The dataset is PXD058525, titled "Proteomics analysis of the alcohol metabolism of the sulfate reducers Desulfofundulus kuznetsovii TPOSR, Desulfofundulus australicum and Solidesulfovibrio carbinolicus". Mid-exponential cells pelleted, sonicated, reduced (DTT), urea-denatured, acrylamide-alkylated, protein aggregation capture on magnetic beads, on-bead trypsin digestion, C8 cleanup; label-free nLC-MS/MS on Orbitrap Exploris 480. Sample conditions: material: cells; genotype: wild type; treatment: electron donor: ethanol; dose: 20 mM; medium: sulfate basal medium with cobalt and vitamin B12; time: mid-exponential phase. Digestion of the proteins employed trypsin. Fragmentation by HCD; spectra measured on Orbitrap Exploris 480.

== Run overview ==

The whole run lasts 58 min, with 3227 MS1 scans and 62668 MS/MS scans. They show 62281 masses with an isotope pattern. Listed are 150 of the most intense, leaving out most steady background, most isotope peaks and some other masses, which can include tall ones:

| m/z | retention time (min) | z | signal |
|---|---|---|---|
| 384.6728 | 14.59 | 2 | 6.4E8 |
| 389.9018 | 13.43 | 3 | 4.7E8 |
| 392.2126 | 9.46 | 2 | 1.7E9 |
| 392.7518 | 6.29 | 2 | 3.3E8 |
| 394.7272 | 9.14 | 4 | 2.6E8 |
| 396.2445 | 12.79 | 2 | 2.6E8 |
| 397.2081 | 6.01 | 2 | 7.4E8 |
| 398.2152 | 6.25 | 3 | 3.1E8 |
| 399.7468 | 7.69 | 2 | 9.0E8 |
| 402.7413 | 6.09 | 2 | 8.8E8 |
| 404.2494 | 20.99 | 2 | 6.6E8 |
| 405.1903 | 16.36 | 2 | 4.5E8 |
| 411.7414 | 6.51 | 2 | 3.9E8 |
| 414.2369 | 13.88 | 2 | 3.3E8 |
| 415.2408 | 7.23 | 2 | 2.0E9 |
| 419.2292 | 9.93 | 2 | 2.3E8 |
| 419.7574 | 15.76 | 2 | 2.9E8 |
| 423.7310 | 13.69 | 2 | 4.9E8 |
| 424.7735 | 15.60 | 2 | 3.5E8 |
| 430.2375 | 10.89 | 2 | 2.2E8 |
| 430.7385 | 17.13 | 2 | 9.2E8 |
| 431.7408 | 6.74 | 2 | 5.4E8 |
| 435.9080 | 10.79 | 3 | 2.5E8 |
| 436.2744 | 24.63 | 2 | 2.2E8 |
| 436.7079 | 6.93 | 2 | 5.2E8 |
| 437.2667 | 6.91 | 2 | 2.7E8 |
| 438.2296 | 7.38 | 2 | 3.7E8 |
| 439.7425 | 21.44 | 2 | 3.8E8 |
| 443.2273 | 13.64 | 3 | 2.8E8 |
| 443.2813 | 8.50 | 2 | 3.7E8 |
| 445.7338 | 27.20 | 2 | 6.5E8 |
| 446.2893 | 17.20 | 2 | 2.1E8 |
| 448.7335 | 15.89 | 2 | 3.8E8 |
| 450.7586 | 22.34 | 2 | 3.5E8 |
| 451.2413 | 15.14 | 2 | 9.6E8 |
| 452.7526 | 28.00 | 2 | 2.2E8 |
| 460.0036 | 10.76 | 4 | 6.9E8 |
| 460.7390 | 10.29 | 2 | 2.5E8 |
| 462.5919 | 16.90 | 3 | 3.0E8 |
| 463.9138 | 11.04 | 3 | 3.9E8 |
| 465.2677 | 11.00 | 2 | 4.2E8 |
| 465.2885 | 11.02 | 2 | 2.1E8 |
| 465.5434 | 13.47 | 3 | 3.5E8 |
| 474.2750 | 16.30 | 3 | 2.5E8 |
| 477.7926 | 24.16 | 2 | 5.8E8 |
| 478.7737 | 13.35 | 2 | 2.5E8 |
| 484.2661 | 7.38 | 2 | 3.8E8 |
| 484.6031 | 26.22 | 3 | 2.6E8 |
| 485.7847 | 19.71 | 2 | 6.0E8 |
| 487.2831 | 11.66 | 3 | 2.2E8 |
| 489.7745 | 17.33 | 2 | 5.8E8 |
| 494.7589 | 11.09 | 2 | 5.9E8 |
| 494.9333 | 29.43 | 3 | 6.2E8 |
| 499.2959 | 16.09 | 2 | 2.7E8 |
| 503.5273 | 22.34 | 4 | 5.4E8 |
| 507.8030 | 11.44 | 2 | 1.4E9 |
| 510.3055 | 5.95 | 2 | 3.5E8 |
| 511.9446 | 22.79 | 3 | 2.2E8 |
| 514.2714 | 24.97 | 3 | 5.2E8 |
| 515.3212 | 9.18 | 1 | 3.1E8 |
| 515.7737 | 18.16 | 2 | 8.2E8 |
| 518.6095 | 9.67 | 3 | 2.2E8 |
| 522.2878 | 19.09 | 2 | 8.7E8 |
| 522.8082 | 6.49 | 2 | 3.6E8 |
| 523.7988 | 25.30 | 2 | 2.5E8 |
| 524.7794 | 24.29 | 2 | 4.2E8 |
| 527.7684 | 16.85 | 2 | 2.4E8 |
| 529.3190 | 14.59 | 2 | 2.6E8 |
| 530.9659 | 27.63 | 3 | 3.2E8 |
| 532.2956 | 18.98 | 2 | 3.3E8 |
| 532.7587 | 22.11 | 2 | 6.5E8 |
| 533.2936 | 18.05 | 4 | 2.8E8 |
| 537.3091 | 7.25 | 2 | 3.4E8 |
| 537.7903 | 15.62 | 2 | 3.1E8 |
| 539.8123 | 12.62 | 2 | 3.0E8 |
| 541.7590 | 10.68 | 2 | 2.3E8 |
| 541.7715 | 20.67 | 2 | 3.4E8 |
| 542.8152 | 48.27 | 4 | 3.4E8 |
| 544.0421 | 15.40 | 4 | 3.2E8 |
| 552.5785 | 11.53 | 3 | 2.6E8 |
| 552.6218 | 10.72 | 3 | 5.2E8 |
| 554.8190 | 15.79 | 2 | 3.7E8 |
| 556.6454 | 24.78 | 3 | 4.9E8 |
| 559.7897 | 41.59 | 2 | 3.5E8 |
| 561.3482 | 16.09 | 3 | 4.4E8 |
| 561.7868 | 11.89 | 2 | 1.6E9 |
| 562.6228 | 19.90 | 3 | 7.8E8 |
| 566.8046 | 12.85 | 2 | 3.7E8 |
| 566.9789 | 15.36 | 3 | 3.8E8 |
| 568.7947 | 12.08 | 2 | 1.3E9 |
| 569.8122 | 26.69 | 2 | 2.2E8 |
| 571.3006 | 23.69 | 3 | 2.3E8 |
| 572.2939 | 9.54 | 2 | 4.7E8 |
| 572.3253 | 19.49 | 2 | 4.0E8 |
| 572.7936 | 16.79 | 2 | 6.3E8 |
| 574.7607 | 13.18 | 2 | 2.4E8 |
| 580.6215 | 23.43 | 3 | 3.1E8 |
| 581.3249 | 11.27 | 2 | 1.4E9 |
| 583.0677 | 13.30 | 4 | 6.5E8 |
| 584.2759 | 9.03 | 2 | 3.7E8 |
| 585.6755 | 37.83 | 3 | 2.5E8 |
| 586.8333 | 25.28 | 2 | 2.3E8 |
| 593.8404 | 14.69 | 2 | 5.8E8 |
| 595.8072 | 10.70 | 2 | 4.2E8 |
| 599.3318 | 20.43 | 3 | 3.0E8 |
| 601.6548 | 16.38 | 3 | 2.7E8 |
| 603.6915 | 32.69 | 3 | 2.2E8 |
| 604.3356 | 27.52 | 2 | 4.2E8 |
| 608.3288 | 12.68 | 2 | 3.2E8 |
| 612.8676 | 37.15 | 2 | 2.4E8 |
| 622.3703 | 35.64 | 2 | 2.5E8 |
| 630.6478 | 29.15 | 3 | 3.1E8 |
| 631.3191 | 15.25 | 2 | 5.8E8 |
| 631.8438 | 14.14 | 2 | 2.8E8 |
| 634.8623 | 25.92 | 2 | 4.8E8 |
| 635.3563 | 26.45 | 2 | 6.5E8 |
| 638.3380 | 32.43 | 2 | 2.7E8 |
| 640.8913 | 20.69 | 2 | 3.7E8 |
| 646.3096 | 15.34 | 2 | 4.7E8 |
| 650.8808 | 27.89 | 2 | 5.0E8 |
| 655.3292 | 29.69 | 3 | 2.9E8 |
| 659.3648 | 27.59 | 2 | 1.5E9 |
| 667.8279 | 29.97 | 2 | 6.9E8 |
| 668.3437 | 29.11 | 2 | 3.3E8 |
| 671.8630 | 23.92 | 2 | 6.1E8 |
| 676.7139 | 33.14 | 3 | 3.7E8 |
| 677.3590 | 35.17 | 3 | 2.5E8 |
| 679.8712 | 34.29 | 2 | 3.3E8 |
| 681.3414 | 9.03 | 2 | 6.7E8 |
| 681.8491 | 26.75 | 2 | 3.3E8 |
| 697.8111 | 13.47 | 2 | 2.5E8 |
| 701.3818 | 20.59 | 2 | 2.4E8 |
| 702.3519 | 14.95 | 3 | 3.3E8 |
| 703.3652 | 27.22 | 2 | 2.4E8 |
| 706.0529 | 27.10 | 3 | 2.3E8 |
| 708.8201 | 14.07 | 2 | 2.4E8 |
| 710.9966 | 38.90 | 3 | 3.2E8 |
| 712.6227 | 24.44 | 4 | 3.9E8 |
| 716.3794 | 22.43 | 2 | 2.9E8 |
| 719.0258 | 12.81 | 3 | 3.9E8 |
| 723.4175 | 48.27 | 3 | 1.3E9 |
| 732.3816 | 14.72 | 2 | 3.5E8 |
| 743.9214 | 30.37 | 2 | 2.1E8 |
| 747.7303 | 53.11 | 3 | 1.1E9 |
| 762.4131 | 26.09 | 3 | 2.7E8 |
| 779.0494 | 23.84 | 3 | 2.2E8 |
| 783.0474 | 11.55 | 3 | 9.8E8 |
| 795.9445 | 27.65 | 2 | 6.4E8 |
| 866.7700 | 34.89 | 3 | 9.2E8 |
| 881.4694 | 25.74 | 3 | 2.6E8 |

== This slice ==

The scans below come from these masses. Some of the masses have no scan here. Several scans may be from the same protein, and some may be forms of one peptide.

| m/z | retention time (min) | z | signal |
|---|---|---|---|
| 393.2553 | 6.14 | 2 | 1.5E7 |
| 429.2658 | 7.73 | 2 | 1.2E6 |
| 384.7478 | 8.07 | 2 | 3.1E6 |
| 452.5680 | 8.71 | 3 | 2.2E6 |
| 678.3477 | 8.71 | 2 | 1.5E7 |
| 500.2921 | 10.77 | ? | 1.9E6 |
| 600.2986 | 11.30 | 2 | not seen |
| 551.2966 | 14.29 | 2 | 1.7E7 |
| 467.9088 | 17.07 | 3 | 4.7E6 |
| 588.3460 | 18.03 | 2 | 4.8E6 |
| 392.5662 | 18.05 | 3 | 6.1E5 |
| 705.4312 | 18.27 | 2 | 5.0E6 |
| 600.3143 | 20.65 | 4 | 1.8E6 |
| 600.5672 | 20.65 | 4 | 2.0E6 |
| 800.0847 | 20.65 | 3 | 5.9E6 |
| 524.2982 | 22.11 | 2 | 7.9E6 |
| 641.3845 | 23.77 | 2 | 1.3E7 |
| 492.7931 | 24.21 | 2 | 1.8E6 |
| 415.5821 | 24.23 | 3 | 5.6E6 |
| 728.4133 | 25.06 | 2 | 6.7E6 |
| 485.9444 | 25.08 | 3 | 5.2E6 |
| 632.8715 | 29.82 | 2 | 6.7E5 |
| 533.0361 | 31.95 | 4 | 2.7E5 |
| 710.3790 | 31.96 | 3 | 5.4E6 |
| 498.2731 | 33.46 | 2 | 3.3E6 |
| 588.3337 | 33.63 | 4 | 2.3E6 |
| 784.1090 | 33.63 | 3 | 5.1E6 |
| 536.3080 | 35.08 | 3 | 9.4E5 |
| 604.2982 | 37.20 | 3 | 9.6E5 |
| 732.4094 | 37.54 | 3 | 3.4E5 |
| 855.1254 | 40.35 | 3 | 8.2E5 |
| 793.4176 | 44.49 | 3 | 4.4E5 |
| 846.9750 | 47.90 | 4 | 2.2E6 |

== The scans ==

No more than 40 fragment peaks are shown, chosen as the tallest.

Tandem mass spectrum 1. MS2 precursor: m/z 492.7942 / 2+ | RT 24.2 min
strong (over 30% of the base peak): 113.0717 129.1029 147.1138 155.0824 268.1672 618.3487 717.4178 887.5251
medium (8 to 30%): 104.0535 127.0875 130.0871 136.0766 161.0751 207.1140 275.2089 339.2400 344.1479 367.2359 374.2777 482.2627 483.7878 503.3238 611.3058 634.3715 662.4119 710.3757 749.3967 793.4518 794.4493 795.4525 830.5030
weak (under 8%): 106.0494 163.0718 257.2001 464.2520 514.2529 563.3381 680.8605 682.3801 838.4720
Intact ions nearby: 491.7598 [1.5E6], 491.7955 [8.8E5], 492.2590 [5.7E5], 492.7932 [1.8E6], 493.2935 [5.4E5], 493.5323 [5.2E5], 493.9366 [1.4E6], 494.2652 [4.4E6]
Ranking: {"PGLVDEVKK": "very high"}
Source protein: Glycine--tRNA ligase beta subunit (glyS, A0A4P6HJZ1, Solidesulfovibrio carbinolicus)
Marked peaks: a2 = 127.0875, y1-H2O = 129.1029, y1-NH3 = 130.0871, y1 = 147.1138, b2 = 155.0824, y2-H2O = 257.2001, b3 = 268.1672, y2 = 275.2089, a4 = 339.2400, int VDE = 344.1479, b4 = 367.2359, y3 = 374.2777, b5-H2O = 464.2520, b5 = 482.2627, precursor-H2O++ = 483.7878, y4 = 503.3238, b6 = 611.3058, y5 = 618.3487, a7 = 682.3801, b7 = 710.3757, y6 = 717.4178, y7 = 830.5030, b8 = 838.4720, y8 = 887.5251

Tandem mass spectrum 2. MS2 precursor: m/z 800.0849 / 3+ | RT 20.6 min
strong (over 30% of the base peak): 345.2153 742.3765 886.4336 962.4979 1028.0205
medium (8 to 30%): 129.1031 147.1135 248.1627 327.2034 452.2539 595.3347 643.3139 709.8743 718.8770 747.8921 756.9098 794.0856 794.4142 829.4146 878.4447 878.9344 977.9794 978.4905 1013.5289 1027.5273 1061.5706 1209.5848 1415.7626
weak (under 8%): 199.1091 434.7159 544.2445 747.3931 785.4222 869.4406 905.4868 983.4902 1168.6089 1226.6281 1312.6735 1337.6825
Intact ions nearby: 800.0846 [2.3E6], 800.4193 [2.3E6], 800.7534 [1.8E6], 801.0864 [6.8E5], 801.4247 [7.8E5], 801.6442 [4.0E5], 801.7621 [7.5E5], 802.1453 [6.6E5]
Ranking: {"REEEVVSGPPEKVGFDAAGVPTK": "very high"}
Source protein: Glycine--tRNA ligase beta subunit (glyS, A0A4P6HJZ1, Solidesulfovibrio carbinolicus)
Marked peaks: y1-H2O = 129.1031, y1 = 147.1135, int PT = 199.1091, y2 = 248.1627, y3-H2O = 327.2034, y3 = 345.2153, b8-H2O++ = 434.7159, int PPEK = 452.2539, b4 = 544.2445, y12++ = 595.3347, b5 = 643.3139, b13-H2O++ = 709.8743, b13++ = 718.8770, b6 = 742.3765, b14++ = 747.3931, y15-H2O++ = 747.8921, y15++ = 756.9098, y16++ = 785.4222, precursor-H2O+++ = 794.0856, precursor-NH3+++ = 794.4142, b7 = 829.4146, b16-H2O++ = 869.4406, b16++ = 878.4447, b8 = 886.4336, y9 = 905.4868, y10 = 962.4979, b19++ = 977.9794, b9 = 983.4902, b20++ = 1027.5273, b20++ isotope = 1028.0205, y11 = 1061.5706, b11 = 1209.5848, b12 = 1337.6825, y14 = 1415.7626

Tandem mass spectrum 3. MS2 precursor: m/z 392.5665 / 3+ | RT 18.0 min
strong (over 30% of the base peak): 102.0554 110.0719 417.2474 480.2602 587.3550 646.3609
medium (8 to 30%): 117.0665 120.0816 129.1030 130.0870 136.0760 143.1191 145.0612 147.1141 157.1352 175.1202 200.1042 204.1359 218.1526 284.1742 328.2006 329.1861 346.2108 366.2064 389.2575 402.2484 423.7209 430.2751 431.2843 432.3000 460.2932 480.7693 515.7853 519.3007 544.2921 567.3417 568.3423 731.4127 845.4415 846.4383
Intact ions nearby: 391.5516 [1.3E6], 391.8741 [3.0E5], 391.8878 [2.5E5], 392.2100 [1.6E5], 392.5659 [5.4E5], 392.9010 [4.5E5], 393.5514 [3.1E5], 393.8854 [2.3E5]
Ranking: {"KLFAEGLAQAK": "very high"}
Source protein: Glycine--tRNA ligase beta subunit (glyS, A0A4P6HJZ1, Solidesulfovibrio carbinolicus)
Marked peaks: imm E = 102.0554, imm F = 120.0816, y1-H2O = 129.1030, y1-NH3 = 130.0870, y1 = 147.1141, y2 = 218.1526, y3-H2O = 328.2006, y3-NH3 = 329.1861, y3 = 346.2108, b3 = 389.2575, y4 = 417.2474, a4 = 432.3000, b4 = 460.2932, y10-NH3++ = 515.7853, y6 = 587.3550, b6 = 646.3609

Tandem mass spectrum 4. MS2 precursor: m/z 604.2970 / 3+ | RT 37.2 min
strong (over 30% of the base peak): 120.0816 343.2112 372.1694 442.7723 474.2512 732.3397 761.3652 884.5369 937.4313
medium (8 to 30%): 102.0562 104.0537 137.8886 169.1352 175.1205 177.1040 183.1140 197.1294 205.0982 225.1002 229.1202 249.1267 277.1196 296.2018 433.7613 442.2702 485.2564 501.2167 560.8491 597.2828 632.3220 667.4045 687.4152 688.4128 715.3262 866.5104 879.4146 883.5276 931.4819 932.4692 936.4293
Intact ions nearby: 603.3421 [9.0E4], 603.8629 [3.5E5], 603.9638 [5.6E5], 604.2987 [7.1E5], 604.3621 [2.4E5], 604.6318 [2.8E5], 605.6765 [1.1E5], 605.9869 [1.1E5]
Ranking: {"SHFLFEIGFEEMPAR isolated at M+1": "very high"}
Source protein: Glycine--tRNA ligase beta subunit (glyS, A0A4P6HJZ1, Solidesulfovibrio carbinolicus)
Marked peaks: imm E = 102.0562, imm M = 104.0537, imm F = 120.0816, y1 = 175.1205, int GF-CO = 177.1040, int GF = 205.0982, b2 = 225.1002, y4-NH3++ = 229.1202, int FE-CO = 249.1267, int FE = 277.1196, y3 = 343.2112, b3 = 372.1694, y4 = 474.2512, b4 = 485.2564, b5 = 632.3220, y6 = 732.3397, b6 = 761.3652, y7 = 879.4146, b8 = 931.4819, y8 = 936.4293, y8 isotope = 937.4313

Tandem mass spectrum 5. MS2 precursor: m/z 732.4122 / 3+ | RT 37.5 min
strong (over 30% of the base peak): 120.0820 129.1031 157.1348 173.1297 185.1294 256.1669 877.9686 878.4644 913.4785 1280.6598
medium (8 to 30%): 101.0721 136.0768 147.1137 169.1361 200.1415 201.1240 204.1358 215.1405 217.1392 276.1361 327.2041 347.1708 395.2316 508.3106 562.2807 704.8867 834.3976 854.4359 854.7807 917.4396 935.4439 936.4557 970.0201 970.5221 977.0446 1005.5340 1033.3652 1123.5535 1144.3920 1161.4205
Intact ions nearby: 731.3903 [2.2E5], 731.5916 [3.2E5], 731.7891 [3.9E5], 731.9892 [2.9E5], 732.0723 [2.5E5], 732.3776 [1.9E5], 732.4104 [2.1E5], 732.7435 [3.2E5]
Ranking: {"LAALAGFAAKPDFDQAVLTFK isolated at M+1": "high"}
Source protein: Glycine--tRNA ligase beta subunit (glyS, A0A4P6HJZ1, Solidesulfovibrio carbinolicus)
Marked peaks: imm Q = 101.0721, imm F = 120.0820, y1-H2O = 129.1031, y1 = 147.1137, a2 = 157.1348, b2 = 185.1294, int AK = 200.1415, int LT = 215.1405, b3 = 256.1669, int AGF = 276.1361, int AALA = 327.2041, int AGFA = 347.1708, y3 = 395.2316, y4 = 508.3106, y12++ = 704.8867, y16++ = 877.9686, y16++ isotope = 878.4644, y17++ = 913.4785, y18++ = 970.0201, y18++ isotope = 970.5221, y19++ = 1005.5340, y11 = 1280.6598

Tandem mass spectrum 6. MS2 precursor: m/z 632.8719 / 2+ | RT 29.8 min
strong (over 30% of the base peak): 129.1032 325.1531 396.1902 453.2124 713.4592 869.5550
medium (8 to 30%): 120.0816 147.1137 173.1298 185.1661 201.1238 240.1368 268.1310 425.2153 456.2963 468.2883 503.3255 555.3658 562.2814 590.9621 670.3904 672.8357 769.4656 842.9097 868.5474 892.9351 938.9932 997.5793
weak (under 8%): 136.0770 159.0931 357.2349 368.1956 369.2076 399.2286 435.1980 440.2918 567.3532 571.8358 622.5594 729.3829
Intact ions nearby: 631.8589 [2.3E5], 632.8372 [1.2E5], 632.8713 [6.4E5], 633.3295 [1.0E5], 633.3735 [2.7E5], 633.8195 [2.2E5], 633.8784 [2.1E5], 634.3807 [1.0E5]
Ranking: {"[-17.0265]-QGVGAGVPLTGVVK": "very high"}
Source protein: Glycine--tRNA ligase beta subunit (glyS, A0A4P6HJZ1, Solidesulfovibrio carbinolicus)
Marked peaks: y1-H2O = 129.1032, y1 = 147.1137, a3 = 240.1368, b3 = 268.1310, b4 = 325.1531, y7++ = 357.2349, a5 = 368.1956, b5 = 396.1902, a6 = 425.2153, b6-H2O = 435.1980, b6 = 453.2124, int PLTGV = 468.2883, y5 = 503.3255, int PLTGVV = 567.3532, y7 = 713.4592, y9 = 869.5550

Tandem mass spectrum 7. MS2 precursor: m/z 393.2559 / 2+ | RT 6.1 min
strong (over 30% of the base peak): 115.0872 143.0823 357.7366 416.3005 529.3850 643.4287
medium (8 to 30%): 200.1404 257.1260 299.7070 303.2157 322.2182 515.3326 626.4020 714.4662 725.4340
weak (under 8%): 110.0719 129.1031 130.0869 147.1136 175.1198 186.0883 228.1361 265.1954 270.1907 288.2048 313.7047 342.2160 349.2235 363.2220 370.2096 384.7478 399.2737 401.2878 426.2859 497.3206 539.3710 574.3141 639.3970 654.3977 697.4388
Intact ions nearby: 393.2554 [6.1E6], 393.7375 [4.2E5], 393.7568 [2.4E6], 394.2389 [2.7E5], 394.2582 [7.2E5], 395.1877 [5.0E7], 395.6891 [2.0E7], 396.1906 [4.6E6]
Ranking: {"AANIIRK": "very high"}
Source protein: Glycine--tRNA ligase beta subunit (glyS, A0A4P6HJZ1, Solidesulfovibrio carbinolicus)
Marked peaks: a2 = 115.0872, y1-H2O = 129.1031, y1-NH3 = 130.0869, b2 = 143.0823, y1 = 147.1136, int AN = 186.0883, int NI-CO = 200.1404, int NI = 228.1361, b3 = 257.1260, y4++ = 265.1954, y2 = 303.2157, y5-NH3++ = 313.7047, y5++ = 322.2182, a4 = 342.2160, y6-NH3++ = 349.2235, y6++ = 357.7366, b4 = 370.2096, y3-NH3 = 399.2737, y3 = 416.3005, int NIIR = 497.3206, y4 = 529.3850, y5-NH3 = 626.4020, b6 = 639.3970, y5 = 643.4287, y6-NH3 = 697.4388, y6 = 714.4662

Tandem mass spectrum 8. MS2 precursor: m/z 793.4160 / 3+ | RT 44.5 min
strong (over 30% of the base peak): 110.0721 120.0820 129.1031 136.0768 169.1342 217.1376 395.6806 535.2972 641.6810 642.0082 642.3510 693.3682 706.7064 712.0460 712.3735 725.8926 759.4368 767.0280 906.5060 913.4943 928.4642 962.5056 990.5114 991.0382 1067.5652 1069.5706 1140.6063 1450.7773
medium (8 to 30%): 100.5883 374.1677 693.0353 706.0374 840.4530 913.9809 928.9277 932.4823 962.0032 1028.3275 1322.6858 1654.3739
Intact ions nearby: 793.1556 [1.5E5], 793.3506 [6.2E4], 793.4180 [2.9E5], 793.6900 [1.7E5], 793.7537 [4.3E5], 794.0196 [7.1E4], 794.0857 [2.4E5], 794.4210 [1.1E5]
Ranking: {"IMGPGPFEVPAAAAYFDIIRDK": "high"}
Source protein: Glycine--tRNA ligase beta subunit (glyS, A0A4P6HJZ1, Solidesulfovibrio carbinolicus)
Marked peaks: imm F = 120.0820, y1-H2O = 129.1031, imm Y = 136.0768, a2 = 217.1376, y8++ = 535.2972, y19+++ = 693.0353, y13++ = 725.8926, y6 = 759.4368, y7 = 906.5060, y16++ = 913.4943, b9 = 928.4642, y17++ = 962.0032, y17++ isotope = 962.5056, y18++ = 990.5114, y20++ = 1067.5652, y8 = 1069.5706, y9 = 1140.6063, y13 = 1450.7773

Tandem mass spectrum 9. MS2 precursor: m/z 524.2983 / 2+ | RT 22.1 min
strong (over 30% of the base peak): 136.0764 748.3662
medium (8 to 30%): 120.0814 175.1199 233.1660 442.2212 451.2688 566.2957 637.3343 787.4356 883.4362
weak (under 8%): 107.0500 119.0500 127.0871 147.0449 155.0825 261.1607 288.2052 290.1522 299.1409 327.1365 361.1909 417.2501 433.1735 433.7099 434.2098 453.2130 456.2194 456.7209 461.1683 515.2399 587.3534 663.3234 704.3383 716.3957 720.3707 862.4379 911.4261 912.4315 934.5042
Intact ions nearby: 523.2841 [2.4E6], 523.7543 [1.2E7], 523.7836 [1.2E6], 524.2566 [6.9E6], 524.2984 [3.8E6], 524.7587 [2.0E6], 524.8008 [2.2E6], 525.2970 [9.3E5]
Against scan 3, this peptide measures about 128.10 Da lighter. The peaks in common include that scan's y4 and y6. Shifted by that mass: that scan's b3 to 261.1607 (b2 here).
Ranking: {"LFAEGLAQAK": "very high"}
Source protein: Glycine--tRNA ligase beta subunit (glyS, A0A4P6HJZ1, Solidesulfovibrio carbinolicus)
Marked peaks: imm F = 120.0814, a2 = 233.1660, b2 = 261.1607, y4 = 417.2501, y6 = 587.3534, y7 = 716.3957, y8 = 787.4356, y9 = 934.5042

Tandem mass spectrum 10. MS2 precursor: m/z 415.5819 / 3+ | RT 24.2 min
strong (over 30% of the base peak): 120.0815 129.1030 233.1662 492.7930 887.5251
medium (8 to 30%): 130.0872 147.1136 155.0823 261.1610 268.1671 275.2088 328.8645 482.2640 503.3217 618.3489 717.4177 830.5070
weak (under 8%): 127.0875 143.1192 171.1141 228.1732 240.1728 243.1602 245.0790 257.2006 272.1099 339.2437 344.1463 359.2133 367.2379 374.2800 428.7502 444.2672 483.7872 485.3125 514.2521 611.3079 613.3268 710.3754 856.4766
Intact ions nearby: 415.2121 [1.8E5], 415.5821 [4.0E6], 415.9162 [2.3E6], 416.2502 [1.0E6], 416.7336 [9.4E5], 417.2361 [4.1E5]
Against scan 1, the neutral mass is about 260.15 Da heavier. The two peak together, so the shorter may have broken off the longer in the ion source. Shared peaks include scan 1's y1, y2, y3, y4, y5, y6, y7 and y8.
Ranking: {"FLPGLVDEVKK": "very high"}
Source protein: Glycine--tRNA ligase beta subunit (glyS, A0A4P6HJZ1, Solidesulfovibrio carbinolicus)
Marked peaks: imm F = 120.0815, int PG-CO = 127.0875, y1-H2O = 129.1030, y1-NH3 = 130.0872, int GL-CO = 143.1192, y1 = 147.1136, int PG = 155.0823, int GL = 171.1141, int VK = 228.1732, a2 = 233.1662, y4-H2O++ = 243.1602, int DE = 245.0790, y2-H2O = 257.2006, b2 = 261.1610, int LPG = 268.1671, y2 = 275.2088, y9+++ = 328.8645, int VDE = 344.1463, y6++ = 359.2133, int PGLV = 367.2379, y3 = 374.2800, y8++ = 444.2672, int PGLVD = 482.2640, y9-H2O++ = 483.7872, y4-H2O = 485.3125, y9++ = 492.7930, y4 = 503.3217, int PGLVDE = 611.3079, y5 = 618.3489, y6 = 717.4177, y7 = 830.5070, y8 = 887.5251

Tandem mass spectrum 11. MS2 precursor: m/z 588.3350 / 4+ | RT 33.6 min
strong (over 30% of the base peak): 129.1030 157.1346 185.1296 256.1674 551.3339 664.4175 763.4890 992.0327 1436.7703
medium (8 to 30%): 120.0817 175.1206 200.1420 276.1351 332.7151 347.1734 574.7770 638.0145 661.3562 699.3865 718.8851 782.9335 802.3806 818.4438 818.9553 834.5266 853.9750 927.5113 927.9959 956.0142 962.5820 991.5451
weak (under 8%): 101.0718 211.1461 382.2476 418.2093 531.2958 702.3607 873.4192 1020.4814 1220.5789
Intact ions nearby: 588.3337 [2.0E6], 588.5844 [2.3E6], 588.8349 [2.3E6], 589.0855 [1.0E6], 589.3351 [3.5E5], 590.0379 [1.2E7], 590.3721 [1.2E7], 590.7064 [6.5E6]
Ranking: {"LAALAGFAAKPDFDQAVLTFKR": "very high"}
Source protein: Glycine--tRNA ligase beta subunit (glyS, A0A4P6HJZ1, Solidesulfovibrio carbinolicus)
Marked peaks: imm Q = 101.0718, imm F = 120.0817, a2 = 157.1346, y1 = 175.1206, b2 = 185.1296, int AK = 200.1420, b3 = 256.1674, int AGF = 276.1351, y5++ = 332.7151, int AGFA = 347.1734, y6++ = 382.2476, y4 = 551.3339, y18+++ = 661.3562, y5 = 664.4175, y12++ = 718.8851, y6 = 763.4890, y13++ = 782.9335, y14++ = 818.4438, y7 = 834.5266, y15++ = 853.9750, y16++ = 927.5113, y17++ = 956.0142, y8 = 962.5820, y18++ = 991.5451, y12 = 1436.7703

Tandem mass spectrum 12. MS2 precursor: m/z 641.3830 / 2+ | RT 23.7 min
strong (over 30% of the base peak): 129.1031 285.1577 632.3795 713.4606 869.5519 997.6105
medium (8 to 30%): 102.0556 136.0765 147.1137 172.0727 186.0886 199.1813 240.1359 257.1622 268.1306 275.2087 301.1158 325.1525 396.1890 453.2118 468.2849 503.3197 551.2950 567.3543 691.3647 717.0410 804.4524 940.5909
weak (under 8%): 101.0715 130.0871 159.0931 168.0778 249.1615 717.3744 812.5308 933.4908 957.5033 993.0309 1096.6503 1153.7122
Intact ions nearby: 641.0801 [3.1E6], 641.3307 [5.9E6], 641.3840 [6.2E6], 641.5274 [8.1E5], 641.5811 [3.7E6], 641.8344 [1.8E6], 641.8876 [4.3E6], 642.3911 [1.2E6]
Against scan 6, the neutral mass is about 17.02 Da heavier. Recurring here: that scan's y1, y5, y7 and y9. Shifted by that mass: that scan's b3 to 285.1577.
Ranking: {"QGVGAGVPLTGVVK": "very high"}
Source protein: Glycine--tRNA ligase beta subunit (glyS, A0A4P6HJZ1, Solidesulfovibrio carbinolicus)
Marked peaks: a1 = 101.0715, y1-H2O = 129.1031, y1-NH3 = 130.0871, y1 = 147.1137, b2-H2O = 168.0778, b2 = 186.0886, a3 = 257.1622, b3-NH3 = 268.1306, b3 = 285.1577, b4-NH3 = 325.1525, b5-NH3 = 396.1890, b6-NH3 = 453.2118, int PLTGV = 468.2849, y5 = 503.3197, b7-H2O = 551.2950, int PLTGVV = 567.3543, precursor-H2O++ = 632.3795, y7 = 713.4606, y8 = 812.5308, y9 = 869.5519, y10 = 940.5909, y11 = 997.6105, y13 = 1153.7122

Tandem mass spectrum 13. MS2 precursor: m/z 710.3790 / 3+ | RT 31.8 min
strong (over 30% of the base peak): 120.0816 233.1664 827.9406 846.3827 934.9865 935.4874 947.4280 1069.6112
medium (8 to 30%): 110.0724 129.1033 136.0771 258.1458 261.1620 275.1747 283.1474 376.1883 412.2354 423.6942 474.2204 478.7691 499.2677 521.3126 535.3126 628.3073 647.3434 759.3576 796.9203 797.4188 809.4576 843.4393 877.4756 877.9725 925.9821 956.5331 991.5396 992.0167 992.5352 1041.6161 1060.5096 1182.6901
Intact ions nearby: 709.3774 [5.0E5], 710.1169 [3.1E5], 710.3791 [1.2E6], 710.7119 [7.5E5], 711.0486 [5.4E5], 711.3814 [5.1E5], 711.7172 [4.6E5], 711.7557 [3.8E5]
Ranking: {"FLDVPREVLITSMESHQK": "very high"}
Source protein: Glycine--tRNA ligase beta subunit (glyS, A0A4P6HJZ1, Solidesulfovibrio carbinolicus)
Marked peaks: imm H = 110.0724, imm F = 120.0816, y1-H2O = 129.1033, a2 = 233.1664, y2-NH3 = 258.1458, b2 = 261.1620, y2 = 275.1747, b3 = 376.1883, y3 = 412.2354, y7++ = 423.6942, y8++ = 474.2204, b8++ = 478.7691, y4 = 499.2677, b9++ = 535.3126, y5 = 628.3073, y6 = 759.3576, y14++ = 827.9406, y7 = 846.3827, y15++ = 877.4756, y15++ isotope = 877.9725, y16-H2O++ = 925.9821, y16++ = 934.9865, y16++ isotope = 935.4874, y8 = 947.4280, b8 = 956.5331, y17++ = 991.5396, b17++ = 992.0167, a9 = 1041.6161, y9 = 1060.5096, b9 = 1069.6112, b10 = 1182.6901

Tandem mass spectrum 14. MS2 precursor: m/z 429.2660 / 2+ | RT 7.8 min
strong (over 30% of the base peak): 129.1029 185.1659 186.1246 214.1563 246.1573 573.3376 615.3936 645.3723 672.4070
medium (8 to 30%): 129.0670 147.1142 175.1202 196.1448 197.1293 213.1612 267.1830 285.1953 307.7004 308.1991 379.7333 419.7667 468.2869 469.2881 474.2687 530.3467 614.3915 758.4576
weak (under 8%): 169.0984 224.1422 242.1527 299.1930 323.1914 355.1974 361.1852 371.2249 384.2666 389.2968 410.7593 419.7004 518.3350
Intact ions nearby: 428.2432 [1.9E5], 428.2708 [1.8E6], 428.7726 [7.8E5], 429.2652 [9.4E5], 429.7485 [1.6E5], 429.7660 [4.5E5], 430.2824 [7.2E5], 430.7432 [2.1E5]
Ranking: {"GKVVLDAR": "very high"}
Source protein: Glycine--tRNA ligase beta subunit (glyS, A0A4P6HJZ1, Solidesulfovibrio carbinolicus)
Marked peaks: b2-NH3 = 169.0984, y1 = 175.1202, b2 = 186.1246, y2 = 246.1573, b3-H2O = 267.1830, b3 = 285.1953, y3 = 361.1852, b4 = 384.2666, y4 = 474.2687, y5 = 573.3376, y6 = 672.4070

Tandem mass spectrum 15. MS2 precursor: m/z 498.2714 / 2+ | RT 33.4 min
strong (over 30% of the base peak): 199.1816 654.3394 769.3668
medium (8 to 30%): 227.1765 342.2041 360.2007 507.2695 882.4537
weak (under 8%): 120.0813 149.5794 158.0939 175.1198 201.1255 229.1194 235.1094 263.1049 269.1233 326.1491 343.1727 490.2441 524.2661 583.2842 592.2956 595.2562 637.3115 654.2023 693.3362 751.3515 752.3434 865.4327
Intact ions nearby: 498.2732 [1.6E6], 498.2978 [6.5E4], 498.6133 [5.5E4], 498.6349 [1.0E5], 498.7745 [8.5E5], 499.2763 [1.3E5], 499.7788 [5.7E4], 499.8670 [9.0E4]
Ranking: {"LLDFFGQR": "very high"}
Source protein: Glycine--tRNA ligase beta subunit (glyS, A0A4P6HJZ1, Solidesulfovibrio carbinolicus)
Marked peaks: imm F = 120.0813, y1-NH3 = 158.0939, y1 = 175.1198, a2 = 199.1816, int LD-CO = 201.1255, b2 = 227.1765, int LD = 229.1194, int DF-CO = 235.1094, int DF = 263.1049, b3 = 342.2041, y3-NH3 = 343.1727, y3 = 360.2007, y4-NH3 = 490.2441, y4 = 507.2695, y5-NH3 = 637.3115, y5 = 654.3394, y6-H2O = 751.3515, y6-NH3 = 752.3434, y6 = 769.3668, y7-NH3 = 865.4327, y7 = 882.4537

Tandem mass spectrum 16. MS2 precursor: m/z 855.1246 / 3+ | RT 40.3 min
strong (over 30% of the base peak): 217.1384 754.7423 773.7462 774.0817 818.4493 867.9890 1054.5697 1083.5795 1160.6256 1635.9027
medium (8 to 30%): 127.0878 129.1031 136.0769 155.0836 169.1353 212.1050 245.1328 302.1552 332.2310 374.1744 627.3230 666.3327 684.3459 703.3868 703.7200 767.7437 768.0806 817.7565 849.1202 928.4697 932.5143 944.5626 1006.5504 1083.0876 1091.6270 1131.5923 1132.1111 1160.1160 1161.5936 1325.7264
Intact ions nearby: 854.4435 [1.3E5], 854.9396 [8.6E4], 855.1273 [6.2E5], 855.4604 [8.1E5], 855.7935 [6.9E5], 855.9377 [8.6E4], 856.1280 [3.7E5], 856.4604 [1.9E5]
Compared with scan 8, the neutral mass is about 185.13 Da heavier. Shared peaks include that scan's b9. Shifted by that mass, divided by the ion's charge: that scan's y6 to 944.5626 (y8 here), y7 to 1091.6270 (y9 here), y9 to 1325.7264 (y11 here), y13 to 1635.9027 (y15 here), y13++ to 818.4493 (y15++ here).
Ranking: {"IMGPGPFEVPAAAAYFDIIRDKGK": "high"}
Source protein: Glycine--tRNA ligase beta subunit (glyS, A0A4P6HJZ1, Solidesulfovibrio carbinolicus)
Marked peaks: int GP-CO = 127.0878, y1-H2O = 129.1031, imm Y = 136.0769, int GP = 155.0836, int GPG = 212.1050, a2 = 217.1384, b2 = 245.1328, b3 = 302.1552, y3 = 332.2310, int PFE = 374.1744, y21+++ = 754.7423, y22+++ = 773.7462, y22+++ isotope = 774.0817, y15++ = 818.4493, precursor-H2O+++ = 849.1202, y16++ = 867.9890, b9 = 928.4697, y17++ = 932.5143, y8 = 944.5626, y19++ = 1054.5697, y20++ = 1083.0876, y9 = 1091.6270, y21++ = 1131.5923, y22++ = 1160.1160, y22++ isotope = 1160.6256, y11 = 1325.7264, y15 = 1635.9027

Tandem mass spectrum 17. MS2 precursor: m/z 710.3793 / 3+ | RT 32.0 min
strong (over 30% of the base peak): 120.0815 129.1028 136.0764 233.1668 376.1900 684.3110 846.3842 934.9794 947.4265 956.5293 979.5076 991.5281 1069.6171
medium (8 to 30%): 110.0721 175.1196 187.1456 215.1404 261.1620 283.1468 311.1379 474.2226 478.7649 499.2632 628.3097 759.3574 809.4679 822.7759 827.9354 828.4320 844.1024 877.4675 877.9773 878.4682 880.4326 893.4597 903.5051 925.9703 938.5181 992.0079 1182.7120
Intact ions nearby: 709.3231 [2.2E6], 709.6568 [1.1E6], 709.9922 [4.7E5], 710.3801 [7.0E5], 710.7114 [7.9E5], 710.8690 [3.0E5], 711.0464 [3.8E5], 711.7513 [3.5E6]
Same precursor as scan 13 and at about the same time. Recurring here: scan 13's y6, y7, y8, y8++, y14++, y15++, y16++ and y17++.
Ranking: {"FLDVPREVLITSMESHQK": "very high"}
Source protein: Glycine--tRNA ligase beta subunit (glyS, A0A4P6HJZ1, Solidesulfovibrio carbinolicus)
Marked peaks: imm H = 110.0721, imm F = 120.0815, y1-H2O = 129.1028, int IT-CO = 187.1456, int IT = 215.1404, a2 = 233.1668, b2 = 261.1620, b3 = 376.1900, y8++ = 474.2226, b8++ = 478.7649, y4 = 499.2632, y5 = 628.3097, y6 = 759.3574, y14++ = 827.9354, y14++ isotope = 828.4320, y7 = 846.3842, y15++ = 877.4675, y16-H2O++ = 925.9703, y16++ = 934.9794, b8-H2O = 938.5181, y8 = 947.4265, b8 = 956.5293, y17++ = 991.5281, b17++ = 992.0079, b9 = 1069.6171, b10 = 1182.7120

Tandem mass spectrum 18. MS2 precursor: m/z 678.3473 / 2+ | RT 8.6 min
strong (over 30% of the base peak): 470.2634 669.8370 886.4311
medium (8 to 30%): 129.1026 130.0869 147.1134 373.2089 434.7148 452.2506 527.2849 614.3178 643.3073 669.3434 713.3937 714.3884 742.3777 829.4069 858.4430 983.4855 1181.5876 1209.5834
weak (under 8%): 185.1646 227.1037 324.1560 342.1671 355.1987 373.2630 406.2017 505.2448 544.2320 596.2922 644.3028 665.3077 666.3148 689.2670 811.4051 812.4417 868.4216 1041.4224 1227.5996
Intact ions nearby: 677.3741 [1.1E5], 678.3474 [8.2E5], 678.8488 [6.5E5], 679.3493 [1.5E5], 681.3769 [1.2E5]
Compared with scan 2, this peptide measures about 1042.55 Da lighter. Shared peaks include scan 2's b5, b6, b7, b8, b9, b11 and y1. Moved by the same mass: scan 2's y14 to 373.2089 (y3 here).
Ranking: {"REEEVVSGPPEK": "very high"}
Source protein: Glycine--tRNA ligase beta subunit (glyS, A0A4P6HJZ1, Solidesulfovibrio carbinolicus)
Marked peaks: y1-H2O = 129.1026, y1-NH3 = 130.0869, y1 = 147.1134, int PE = 227.1037, int PPE = 324.1560, y3-H2O = 355.1987, y3 = 373.2089, b7-H2O++ = 406.2017, b8-H2O++ = 434.7148, y4-H2O = 452.2506, y4 = 470.2634, y5 = 527.2849, y6 = 614.3178, b5 = 643.3073, precursor-H2O++ = 669.3434, precursor-NH3++ = 669.8370, y7 = 713.3937, b6 = 742.3777, b7-H2O = 811.4051, b7 = 829.4069, b8-H2O = 868.4216, b8 = 886.4311, b9 = 983.4855, a11 = 1181.5876, b11 = 1209.5834

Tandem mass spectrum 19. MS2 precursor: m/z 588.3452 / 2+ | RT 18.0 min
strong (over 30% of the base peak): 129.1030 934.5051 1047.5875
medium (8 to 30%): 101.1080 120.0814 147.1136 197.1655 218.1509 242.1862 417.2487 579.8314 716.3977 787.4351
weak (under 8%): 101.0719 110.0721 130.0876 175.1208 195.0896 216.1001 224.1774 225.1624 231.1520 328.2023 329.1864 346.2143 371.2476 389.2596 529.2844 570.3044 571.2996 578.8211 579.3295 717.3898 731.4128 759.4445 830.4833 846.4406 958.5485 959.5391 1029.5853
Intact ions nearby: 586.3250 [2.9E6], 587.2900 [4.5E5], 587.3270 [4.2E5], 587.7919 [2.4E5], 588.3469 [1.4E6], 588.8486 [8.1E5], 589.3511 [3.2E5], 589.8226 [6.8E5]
The same neutral mass as scan 3, at another charge and at about the same time. The peaks in common include scan 3's b3, y1, y2, y3 and y4.
Ranking: {"KLFAEGLAQAK": "very high"}
Source protein: Glycine--tRNA ligase beta subunit (glyS, A0A4P6HJZ1, Solidesulfovibrio carbinolicus)
Marked peaks: imm Q = 101.0719, a1 = 101.1080, imm F = 120.0814, y1-H2O = 129.1030, y1-NH3 = 130.0876, y1 = 147.1136, y2 = 218.1509, b2-H2O = 224.1774, b2-NH3 = 225.1624, b2 = 242.1862, y3-H2O = 328.2023, y3-NH3 = 329.1864, y3 = 346.2143, b3-H2O = 371.2476, b3 = 389.2596, y4 = 417.2487, precursor-NH3++ = 579.8314, y7 = 716.3977, b7 = 759.4445, y8 = 787.4351, b8 = 830.4833, y9 = 934.5051, b9 = 958.5485, b10 = 1029.5853, y10 = 1047.5875

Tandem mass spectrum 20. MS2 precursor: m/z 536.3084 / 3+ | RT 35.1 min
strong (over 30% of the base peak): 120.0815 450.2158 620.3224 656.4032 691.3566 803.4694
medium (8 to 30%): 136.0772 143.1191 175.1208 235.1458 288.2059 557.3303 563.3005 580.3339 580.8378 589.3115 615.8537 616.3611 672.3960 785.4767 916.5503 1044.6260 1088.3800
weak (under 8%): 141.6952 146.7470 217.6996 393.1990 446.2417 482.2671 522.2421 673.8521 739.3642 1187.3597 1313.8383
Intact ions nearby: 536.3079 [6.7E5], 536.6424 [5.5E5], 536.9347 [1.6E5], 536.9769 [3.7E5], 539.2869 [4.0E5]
Ranking: {"KLESVVFLAGLGSMR": "very high"}
Source protein: Glycine--tRNA ligase beta subunit (glyS, A0A4P6HJZ1, Solidesulfovibrio carbinolicus)
Marked peaks: imm F = 120.0815, y1 = 175.1208, y3 = 393.1990, y4 = 450.2158, b5 = 557.3303, y5 = 563.3005, y6 = 620.3224, b6 = 656.4032, y7 = 691.3566, b7 = 803.4694, b8 = 916.5503, b10 = 1044.6260

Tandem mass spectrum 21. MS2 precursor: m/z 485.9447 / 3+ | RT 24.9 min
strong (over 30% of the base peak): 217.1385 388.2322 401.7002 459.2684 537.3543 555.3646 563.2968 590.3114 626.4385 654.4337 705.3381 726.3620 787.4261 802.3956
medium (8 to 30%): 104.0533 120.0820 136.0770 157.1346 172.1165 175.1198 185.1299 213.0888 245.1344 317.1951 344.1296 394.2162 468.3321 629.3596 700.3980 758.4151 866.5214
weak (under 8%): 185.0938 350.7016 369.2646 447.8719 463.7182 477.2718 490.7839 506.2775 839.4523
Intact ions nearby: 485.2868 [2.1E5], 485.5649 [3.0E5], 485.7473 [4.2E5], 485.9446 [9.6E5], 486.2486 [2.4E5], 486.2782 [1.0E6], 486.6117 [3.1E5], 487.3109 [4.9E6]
Ranking: {"RLVVSVPDMAAAAR": "very high"}
Source protein: Glycine--tRNA ligase beta subunit (glyS, A0A4P6HJZ1, Solidesulfovibrio carbinolicus)
Marked peaks: imm M = 104.0533, y1 = 175.1198, int PD-CO = 185.0938, int PD = 213.0888, y3 = 317.1951, int PDM = 344.1296, b3 = 369.2646, y4 = 388.2322, y8++ = 401.7002, y5 = 459.2684, b4 = 468.3321, b5-H2O = 537.3543, b5 = 555.3646, y6 = 590.3114, a6 = 626.4385, b6 = 654.4337, y7 = 705.3381, y8 = 802.3956, b8 = 866.5214

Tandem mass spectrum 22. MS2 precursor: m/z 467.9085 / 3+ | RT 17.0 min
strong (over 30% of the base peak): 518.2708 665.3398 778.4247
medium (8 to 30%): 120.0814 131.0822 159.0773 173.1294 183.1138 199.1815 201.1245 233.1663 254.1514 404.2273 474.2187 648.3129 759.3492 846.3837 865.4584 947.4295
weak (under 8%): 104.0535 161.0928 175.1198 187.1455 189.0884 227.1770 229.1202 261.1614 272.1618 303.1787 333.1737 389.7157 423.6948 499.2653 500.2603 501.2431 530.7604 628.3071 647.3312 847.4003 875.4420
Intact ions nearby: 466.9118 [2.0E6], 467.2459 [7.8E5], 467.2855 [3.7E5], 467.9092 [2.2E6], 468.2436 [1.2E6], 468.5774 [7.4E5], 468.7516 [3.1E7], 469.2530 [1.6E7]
Relative to scan 13, the neutral mass is about 727.41 Da lighter. Recurring here: that scan's y4, y5, y6, y7, y7++, y8 and y8++. Moved by the same mass: scan 13's b8 to 229.1202 (b2 here).
Ranking: {"EVLITSMESHQK": "very high"}
Source protein: Glycine--tRNA ligase beta subunit (glyS, A0A4P6HJZ1, Solidesulfovibrio carbinolicus)
Marked peaks: imm M = 104.0535, a2 = 201.1245, b2 = 229.1202, y7++ = 423.6948, y8++ = 474.2187, y4 = 499.2653, y9++ = 530.7604, y5 = 628.3071, y6 = 759.3492, y7 = 846.3837, y8 = 947.4295
Further peaks fit a co-eluting peptide: ASLFNTQR (2+, m/z 468.75): b2 = 159.0773, y1 = 175.1198, b3 = 272.1618, y2 = 303.1787, y3 = 404.2273, y4 = 518.2708, y5 = 665.3398, y6 = 778.4247, y7 = 865.4584

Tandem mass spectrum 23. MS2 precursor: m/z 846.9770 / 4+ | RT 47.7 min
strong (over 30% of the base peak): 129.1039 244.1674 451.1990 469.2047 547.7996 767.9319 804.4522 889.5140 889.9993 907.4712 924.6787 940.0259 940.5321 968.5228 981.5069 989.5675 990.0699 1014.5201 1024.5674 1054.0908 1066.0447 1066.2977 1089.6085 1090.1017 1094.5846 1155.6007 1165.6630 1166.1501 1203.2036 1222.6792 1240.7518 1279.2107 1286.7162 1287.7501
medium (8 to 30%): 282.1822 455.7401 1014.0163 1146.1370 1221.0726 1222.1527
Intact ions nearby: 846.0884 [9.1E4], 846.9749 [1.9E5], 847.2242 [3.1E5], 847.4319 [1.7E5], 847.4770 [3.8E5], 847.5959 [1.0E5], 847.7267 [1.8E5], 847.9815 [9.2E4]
Ranking: {"EAGGTAVINPALLAEVTGLTEHPVVLLGRFDPK": "high"}
Source protein: Glycine--tRNA ligase beta subunit (glyS, A0A4P6HJZ1, Solidesulfovibrio carbinolicus)
Marked peaks: y1-H2O = 129.1039, y2 = 244.1674, int PAL = 282.1822, b6-H2O = 469.2047, y14++ = 804.4522, y16++ = 889.5140, y17++ = 940.0259, y17++ isotope = 940.5321, b11 = 981.5069, y18++ = 989.5675, y18++ isotope = 990.0699, y19++ = 1054.0908, y20++ = 1089.6085, y20++ isotope = 1090.1017, b12 = 1094.5846, y21++ = 1146.1370, y11 = 1240.7518

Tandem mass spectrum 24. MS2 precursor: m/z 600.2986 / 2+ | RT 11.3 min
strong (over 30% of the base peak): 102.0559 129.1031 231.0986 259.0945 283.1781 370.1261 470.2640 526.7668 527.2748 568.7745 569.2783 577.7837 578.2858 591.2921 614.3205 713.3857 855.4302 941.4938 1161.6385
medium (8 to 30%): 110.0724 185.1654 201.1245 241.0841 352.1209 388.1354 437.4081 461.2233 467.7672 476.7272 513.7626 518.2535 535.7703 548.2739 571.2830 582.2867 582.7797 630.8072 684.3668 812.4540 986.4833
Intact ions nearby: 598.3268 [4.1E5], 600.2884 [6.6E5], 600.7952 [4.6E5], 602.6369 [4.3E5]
Compared with scan 18, the neutral mass is about 156.10 Da lighter. Shared peaks include scan 18's y4, y5, y6 and y7.
Ranking: {"EEEVVSGPPEK": "very high"}
Source protein: Glycine--tRNA ligase beta subunit (glyS, A0A4P6HJZ1, Solidesulfovibrio carbinolicus)
Marked peaks: a1 = 102.0559, y1-H2O = 129.1031, a2 = 231.0986, b2-H2O = 241.0841, b2 = 259.0945, b3-H2O = 370.1261, b3 = 388.1354, y4 = 470.2640, y10-H2O++ = 526.7668, y5 = 527.2748, y10++ = 535.7703, precursor-H2O++ = 591.2921, y6 = 614.3205, y7 = 713.3857, y8 = 812.4540, y9 = 941.4938

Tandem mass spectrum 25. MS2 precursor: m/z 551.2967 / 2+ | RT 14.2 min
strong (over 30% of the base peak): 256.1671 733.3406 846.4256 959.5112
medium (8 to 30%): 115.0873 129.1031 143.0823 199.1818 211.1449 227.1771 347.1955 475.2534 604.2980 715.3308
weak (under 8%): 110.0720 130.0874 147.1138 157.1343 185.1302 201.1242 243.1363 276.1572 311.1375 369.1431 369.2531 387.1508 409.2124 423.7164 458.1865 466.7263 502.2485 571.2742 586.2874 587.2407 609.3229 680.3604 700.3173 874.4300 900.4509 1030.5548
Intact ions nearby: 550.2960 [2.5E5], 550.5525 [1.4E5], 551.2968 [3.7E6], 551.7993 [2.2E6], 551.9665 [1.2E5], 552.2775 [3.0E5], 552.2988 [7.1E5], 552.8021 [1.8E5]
Ranking: {"AALLEEQAEK": "very high"}
Source protein: Glycine--tRNA ligase beta subunit (glyS, A0A4P6HJZ1, Solidesulfovibrio carbinolicus)
Marked peaks: a2 = 115.0873, y1-H2O = 129.1031, y1-NH3 = 130.0874, b2 = 143.0823, y1 = 147.1138, int AL-CO = 157.1343, int AL = 185.1302, int LL-CO = 199.1818, int LL = 227.1771, int LE = 243.1363, b3 = 256.1671, y2 = 276.1572, y3 = 347.1955, int EEQ-H2O = 369.1431, b4 = 369.2531, int EEQ = 387.1508, y7++ = 423.7164, y4 = 475.2534, y5-H2O = 586.2874, y5 = 604.2980, b6-H2O = 609.3229, y6-H2O = 715.3308, y6 = 733.3406, y7 = 846.4256, y8 = 959.5112, y9 = 1030.5548

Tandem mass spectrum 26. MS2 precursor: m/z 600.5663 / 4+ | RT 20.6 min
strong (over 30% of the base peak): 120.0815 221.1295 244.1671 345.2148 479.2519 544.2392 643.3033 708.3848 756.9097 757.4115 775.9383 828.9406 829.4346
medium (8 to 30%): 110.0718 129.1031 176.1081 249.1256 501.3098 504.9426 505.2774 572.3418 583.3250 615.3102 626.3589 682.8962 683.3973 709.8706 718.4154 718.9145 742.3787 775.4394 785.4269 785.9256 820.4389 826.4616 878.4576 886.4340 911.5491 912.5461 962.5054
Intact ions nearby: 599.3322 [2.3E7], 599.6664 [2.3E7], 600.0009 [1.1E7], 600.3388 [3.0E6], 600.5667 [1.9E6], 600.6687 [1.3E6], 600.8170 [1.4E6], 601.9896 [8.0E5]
Ranking: {"REEEVVSGPPEKVGFDAAGVPTK isolated at M+1": "high"}
Source protein: Glycine--tRNA ligase beta subunit (glyS, A0A4P6HJZ1, Solidesulfovibrio carbinolicus)
Marked peaks: imm F = 120.0815, y1-H2O = 129.1031, y3 = 345.2148, y5 = 501.3098, y15+++ = 504.9426, y15+++ isotope = 505.2774, b4 = 544.2392, y6 = 572.3418, a5 = 615.3102, y7-NH3 = 626.3589, b5 = 643.3033, y14++ = 708.3848, b13-H2O++ = 709.8706, b6 = 742.3787, y15++ = 756.9097, y15++ isotope = 757.4115, y16++ = 785.4269, y16++ isotope = 785.9256, y17-NH3++ = 820.4389, y17++ = 828.9406, b8 = 886.4340, y10 = 962.5054

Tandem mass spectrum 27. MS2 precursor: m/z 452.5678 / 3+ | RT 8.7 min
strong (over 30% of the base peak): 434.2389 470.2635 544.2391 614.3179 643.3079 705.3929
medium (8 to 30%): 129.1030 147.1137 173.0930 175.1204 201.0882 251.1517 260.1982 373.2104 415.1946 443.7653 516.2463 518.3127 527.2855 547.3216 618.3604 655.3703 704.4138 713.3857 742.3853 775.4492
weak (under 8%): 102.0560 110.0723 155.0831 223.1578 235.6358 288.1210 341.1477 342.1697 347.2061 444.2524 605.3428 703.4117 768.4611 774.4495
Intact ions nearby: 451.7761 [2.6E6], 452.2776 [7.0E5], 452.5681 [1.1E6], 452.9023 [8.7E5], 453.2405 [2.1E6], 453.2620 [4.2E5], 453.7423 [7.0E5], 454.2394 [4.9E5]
Same neutral mass as scan 18, at another charge and at about the same time. Recurring here: scan 18's b5, y1, y3, y4, y5, y6 and y7.
Ranking: {"REEEVVSGPPEK": "very high"}
Source protein: Glycine--tRNA ligase beta subunit (glyS, A0A4P6HJZ1, Solidesulfovibrio carbinolicus)
Marked peaks: imm E = 102.0560, y1-H2O = 129.1030, y1 = 147.1137, int GP = 155.0831, y4++ = 235.6358, y3 = 373.2104, b3 = 415.1946, y4 = 470.2635, a4 = 516.2463, y5 = 527.2855, b4 = 544.2391, y6 = 614.3179, b5 = 643.3079, y7 = 713.3857

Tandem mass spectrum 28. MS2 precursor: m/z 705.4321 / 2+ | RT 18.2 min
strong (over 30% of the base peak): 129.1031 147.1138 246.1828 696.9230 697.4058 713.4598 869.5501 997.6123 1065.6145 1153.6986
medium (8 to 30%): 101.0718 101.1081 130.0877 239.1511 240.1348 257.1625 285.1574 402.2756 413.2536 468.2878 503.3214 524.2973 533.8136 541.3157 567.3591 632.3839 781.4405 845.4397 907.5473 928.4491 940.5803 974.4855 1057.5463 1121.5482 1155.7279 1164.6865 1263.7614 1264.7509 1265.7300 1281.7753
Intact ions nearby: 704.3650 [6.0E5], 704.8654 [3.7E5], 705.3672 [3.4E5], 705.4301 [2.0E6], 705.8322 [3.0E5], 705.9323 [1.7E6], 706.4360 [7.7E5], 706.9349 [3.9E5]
Compared with scan 12, this peptide measures about 128.10 Da heavier. The peaks in common include that scan's y1, y5, y7, y9, y10, y11 and y13. Moved by the same mass: that scan's b3 to 413.2536 (b4 here).
Ranking: {"KQGVGAGVPLTGVVK": "very high"}
Source protein: Glycine--tRNA ligase beta subunit (glyS, A0A4P6HJZ1, Solidesulfovibrio carbinolicus)
Marked peaks: imm Q = 101.0718, a1 = 101.1081, y1-H2O = 129.1031, y1-NH3 = 130.0877, y1 = 147.1138, b2-H2O = 239.1511, b2-NH3 = 240.1348, y2 = 246.1828, b2 = 257.1625, int QGV = 285.1574, y4 = 402.2756, b4 = 413.2536, int PLTGV = 468.2878, y5 = 503.3214, b12-H2O++ = 524.2973, b6 = 541.3157, int PLTGVV = 567.3591, b14++ = 632.3839, precursor-NH3++ = 696.9230, b8 = 697.4058, y7 = 713.4598, y9 = 869.5501, b10 = 907.5473, y10 = 940.5803, y11 = 997.6123, b12 = 1065.6145, y13 = 1153.6986, b13 = 1164.6865, b14 = 1263.7614, y14-NH3 = 1264.7509, y14 = 1281.7753

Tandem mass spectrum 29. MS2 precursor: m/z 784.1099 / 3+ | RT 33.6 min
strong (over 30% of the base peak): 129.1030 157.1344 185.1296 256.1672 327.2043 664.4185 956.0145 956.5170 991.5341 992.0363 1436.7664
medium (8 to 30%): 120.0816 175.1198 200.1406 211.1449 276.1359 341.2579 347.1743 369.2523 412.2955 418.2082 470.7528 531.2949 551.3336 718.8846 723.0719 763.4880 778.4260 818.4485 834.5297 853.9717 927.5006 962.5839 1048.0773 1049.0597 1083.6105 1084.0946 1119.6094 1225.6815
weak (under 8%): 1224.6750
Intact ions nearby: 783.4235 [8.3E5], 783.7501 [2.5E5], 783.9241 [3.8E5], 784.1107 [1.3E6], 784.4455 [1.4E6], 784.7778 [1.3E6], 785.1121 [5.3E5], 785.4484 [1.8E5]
The same neutral mass as scan 11, in a different charge state and at about the same time. Shared peaks include scan 11's y8, y12, y12++, y14++, y15++, y16++, y17++ and y18++.
Ranking: {"LAALAGFAAKPDFDQAVLTFKR": "very high"}
Source protein: Glycine--tRNA ligase beta subunit (glyS, A0A4P6HJZ1, Solidesulfovibrio carbinolicus)
Marked peaks: imm F = 120.0816, a2 = 157.1344, y1 = 175.1198, b2 = 185.1296, int AK = 200.1406, b3 = 256.1672, int AGF = 276.1359, int AALA = 327.2043, a4 = 341.2579, int AGFA = 347.1743, b4 = 369.2523, y4 = 551.3336, y5 = 664.4185, y12++ = 718.8846, y6 = 763.4880, precursor-NH3+++ = 778.4260, y14++ = 818.4485, y7 = 834.5297, y15++ = 853.9717, y16++ = 927.5006, y17++ = 956.0145, y17++ isotope = 956.5170, y8 = 962.5839, y18++ = 991.5341, y18++ isotope = 992.0363, y19++ = 1048.0773, y10 = 1224.6750, y10 isotope = 1225.6815, y12 = 1436.7664

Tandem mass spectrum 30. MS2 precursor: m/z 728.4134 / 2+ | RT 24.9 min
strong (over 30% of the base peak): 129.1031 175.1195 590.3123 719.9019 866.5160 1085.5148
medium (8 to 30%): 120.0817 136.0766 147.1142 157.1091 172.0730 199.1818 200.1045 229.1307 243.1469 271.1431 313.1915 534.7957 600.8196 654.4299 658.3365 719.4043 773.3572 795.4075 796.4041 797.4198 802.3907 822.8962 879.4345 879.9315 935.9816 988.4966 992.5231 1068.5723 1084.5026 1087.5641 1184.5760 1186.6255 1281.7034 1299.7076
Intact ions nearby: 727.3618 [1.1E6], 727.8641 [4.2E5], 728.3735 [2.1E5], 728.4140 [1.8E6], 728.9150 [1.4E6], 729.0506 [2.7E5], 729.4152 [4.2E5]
The same neutral mass as scan 21, in a different charge state and at about the same time. Recurring here: scan 21's b6, b8, y1, y6 and y8.
Ranking: {"RLVVSVPDMAAAAR": "very high"}
Source protein: Glycine--tRNA ligase beta subunit (glyS, A0A4P6HJZ1, Solidesulfovibrio carbinolicus)
Marked peaks: y1-H2O = 157.1091, y1 = 175.1195, y2-NH3 = 229.1307, b10++ = 534.7957, y6 = 590.3123, b6 = 654.4299, precursor-H2O++ = 719.4043, precursor-NH3++ = 719.9019, y8 = 802.3907, b8 = 866.5160, y10 = 988.4966, b10 = 1068.5723, y11 = 1087.5641, y12 = 1186.6255, b13 = 1281.7034, y13 = 1299.7076

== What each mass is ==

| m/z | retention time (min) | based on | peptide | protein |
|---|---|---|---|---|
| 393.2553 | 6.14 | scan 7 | AANIIRK | glyS |
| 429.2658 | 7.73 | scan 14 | GKVVLDAR | glyS |
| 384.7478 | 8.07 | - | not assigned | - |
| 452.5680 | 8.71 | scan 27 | REEEVVSGPPEK | glyS |
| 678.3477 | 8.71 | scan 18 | REEEVVSGPPEK | glyS |
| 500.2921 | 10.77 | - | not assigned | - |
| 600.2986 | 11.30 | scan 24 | EEEVVSGPPEK | glyS |
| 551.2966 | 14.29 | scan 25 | AALLEEQAEK | glyS |
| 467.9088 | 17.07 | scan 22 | EVLITSMESHQK | glyS |
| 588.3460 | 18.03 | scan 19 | KLFAEGLAQAK | glyS |
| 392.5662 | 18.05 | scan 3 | KLFAEGLAQAK | glyS |
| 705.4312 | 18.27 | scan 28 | KQGVGAGVPLTGVVK | glyS |
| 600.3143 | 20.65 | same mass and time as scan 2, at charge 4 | REEEVVSGPPEKVGFDAAGVPTK | glyS |
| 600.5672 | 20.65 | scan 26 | REEEVVSGPPEKVGFDAAGVPTK isolated at M+1 | glyS |
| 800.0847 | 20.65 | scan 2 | REEEVVSGPPEKVGFDAAGVPTK | glyS |
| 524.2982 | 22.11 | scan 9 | LFAEGLAQAK | glyS |
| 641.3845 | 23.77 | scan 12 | QGVGAGVPLTGVVK | glyS |
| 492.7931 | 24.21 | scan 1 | PGLVDEVKK | glyS |
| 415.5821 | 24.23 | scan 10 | FLPGLVDEVKK | glyS |
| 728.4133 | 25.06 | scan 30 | RLVVSVPDMAAAAR | glyS |
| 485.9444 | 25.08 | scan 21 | RLVVSVPDMAAAAR | glyS |
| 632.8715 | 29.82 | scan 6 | [-17.0265]-QGVGAGVPLTGVVK | glyS |
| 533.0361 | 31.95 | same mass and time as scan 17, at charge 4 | FLDVPREVLITSMESHQK | glyS |
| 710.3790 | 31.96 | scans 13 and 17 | FLDVPREVLITSMESHQK | glyS |
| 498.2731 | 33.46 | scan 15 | LLDFFGQR | glyS |
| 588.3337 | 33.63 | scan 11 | LAALAGFAAKPDFDQAVLTFKR | glyS |
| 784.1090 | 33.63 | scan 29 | LAALAGFAAKPDFDQAVLTFKR | glyS |
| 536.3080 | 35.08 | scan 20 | KLESVVFLAGLGSMR | glyS |
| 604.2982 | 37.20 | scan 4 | SHFLFEIGFEEMPAR isolated at M+1 | glyS |
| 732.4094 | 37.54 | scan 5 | LAALAGFAAKPDFDQAVLTFK isolated at M+1 | glyS |
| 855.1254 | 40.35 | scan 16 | IMGPGPFEVPAAAAYFDIIRDKGK | glyS |
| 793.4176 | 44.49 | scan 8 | IMGPGPFEVPAAAAYFDIIRDK | glyS |
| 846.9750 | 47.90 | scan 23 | EAGGTAVINPALLAEVTGLTEHPVVLLGRFDPK | glyS |

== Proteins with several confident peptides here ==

- Scans 1, 2, 3, 4, 5, 6, 7, 8, 9, 10, 11, 12, 13, 14, 15, 16, 17, 18, 19, 20, 21, 22, 23, 24, 25, 26, 27, 28, 29 and 30: 23 peptides of Glycine--tRNA ligase beta subunit (glyS, A0A4P6HJZ1, Solidesulfovibrio carbinolicus). These scans cover residues 2-37, 51-87, 189-218, 234-284, 346-360, 527-534 and 567-619 of its 697 residues.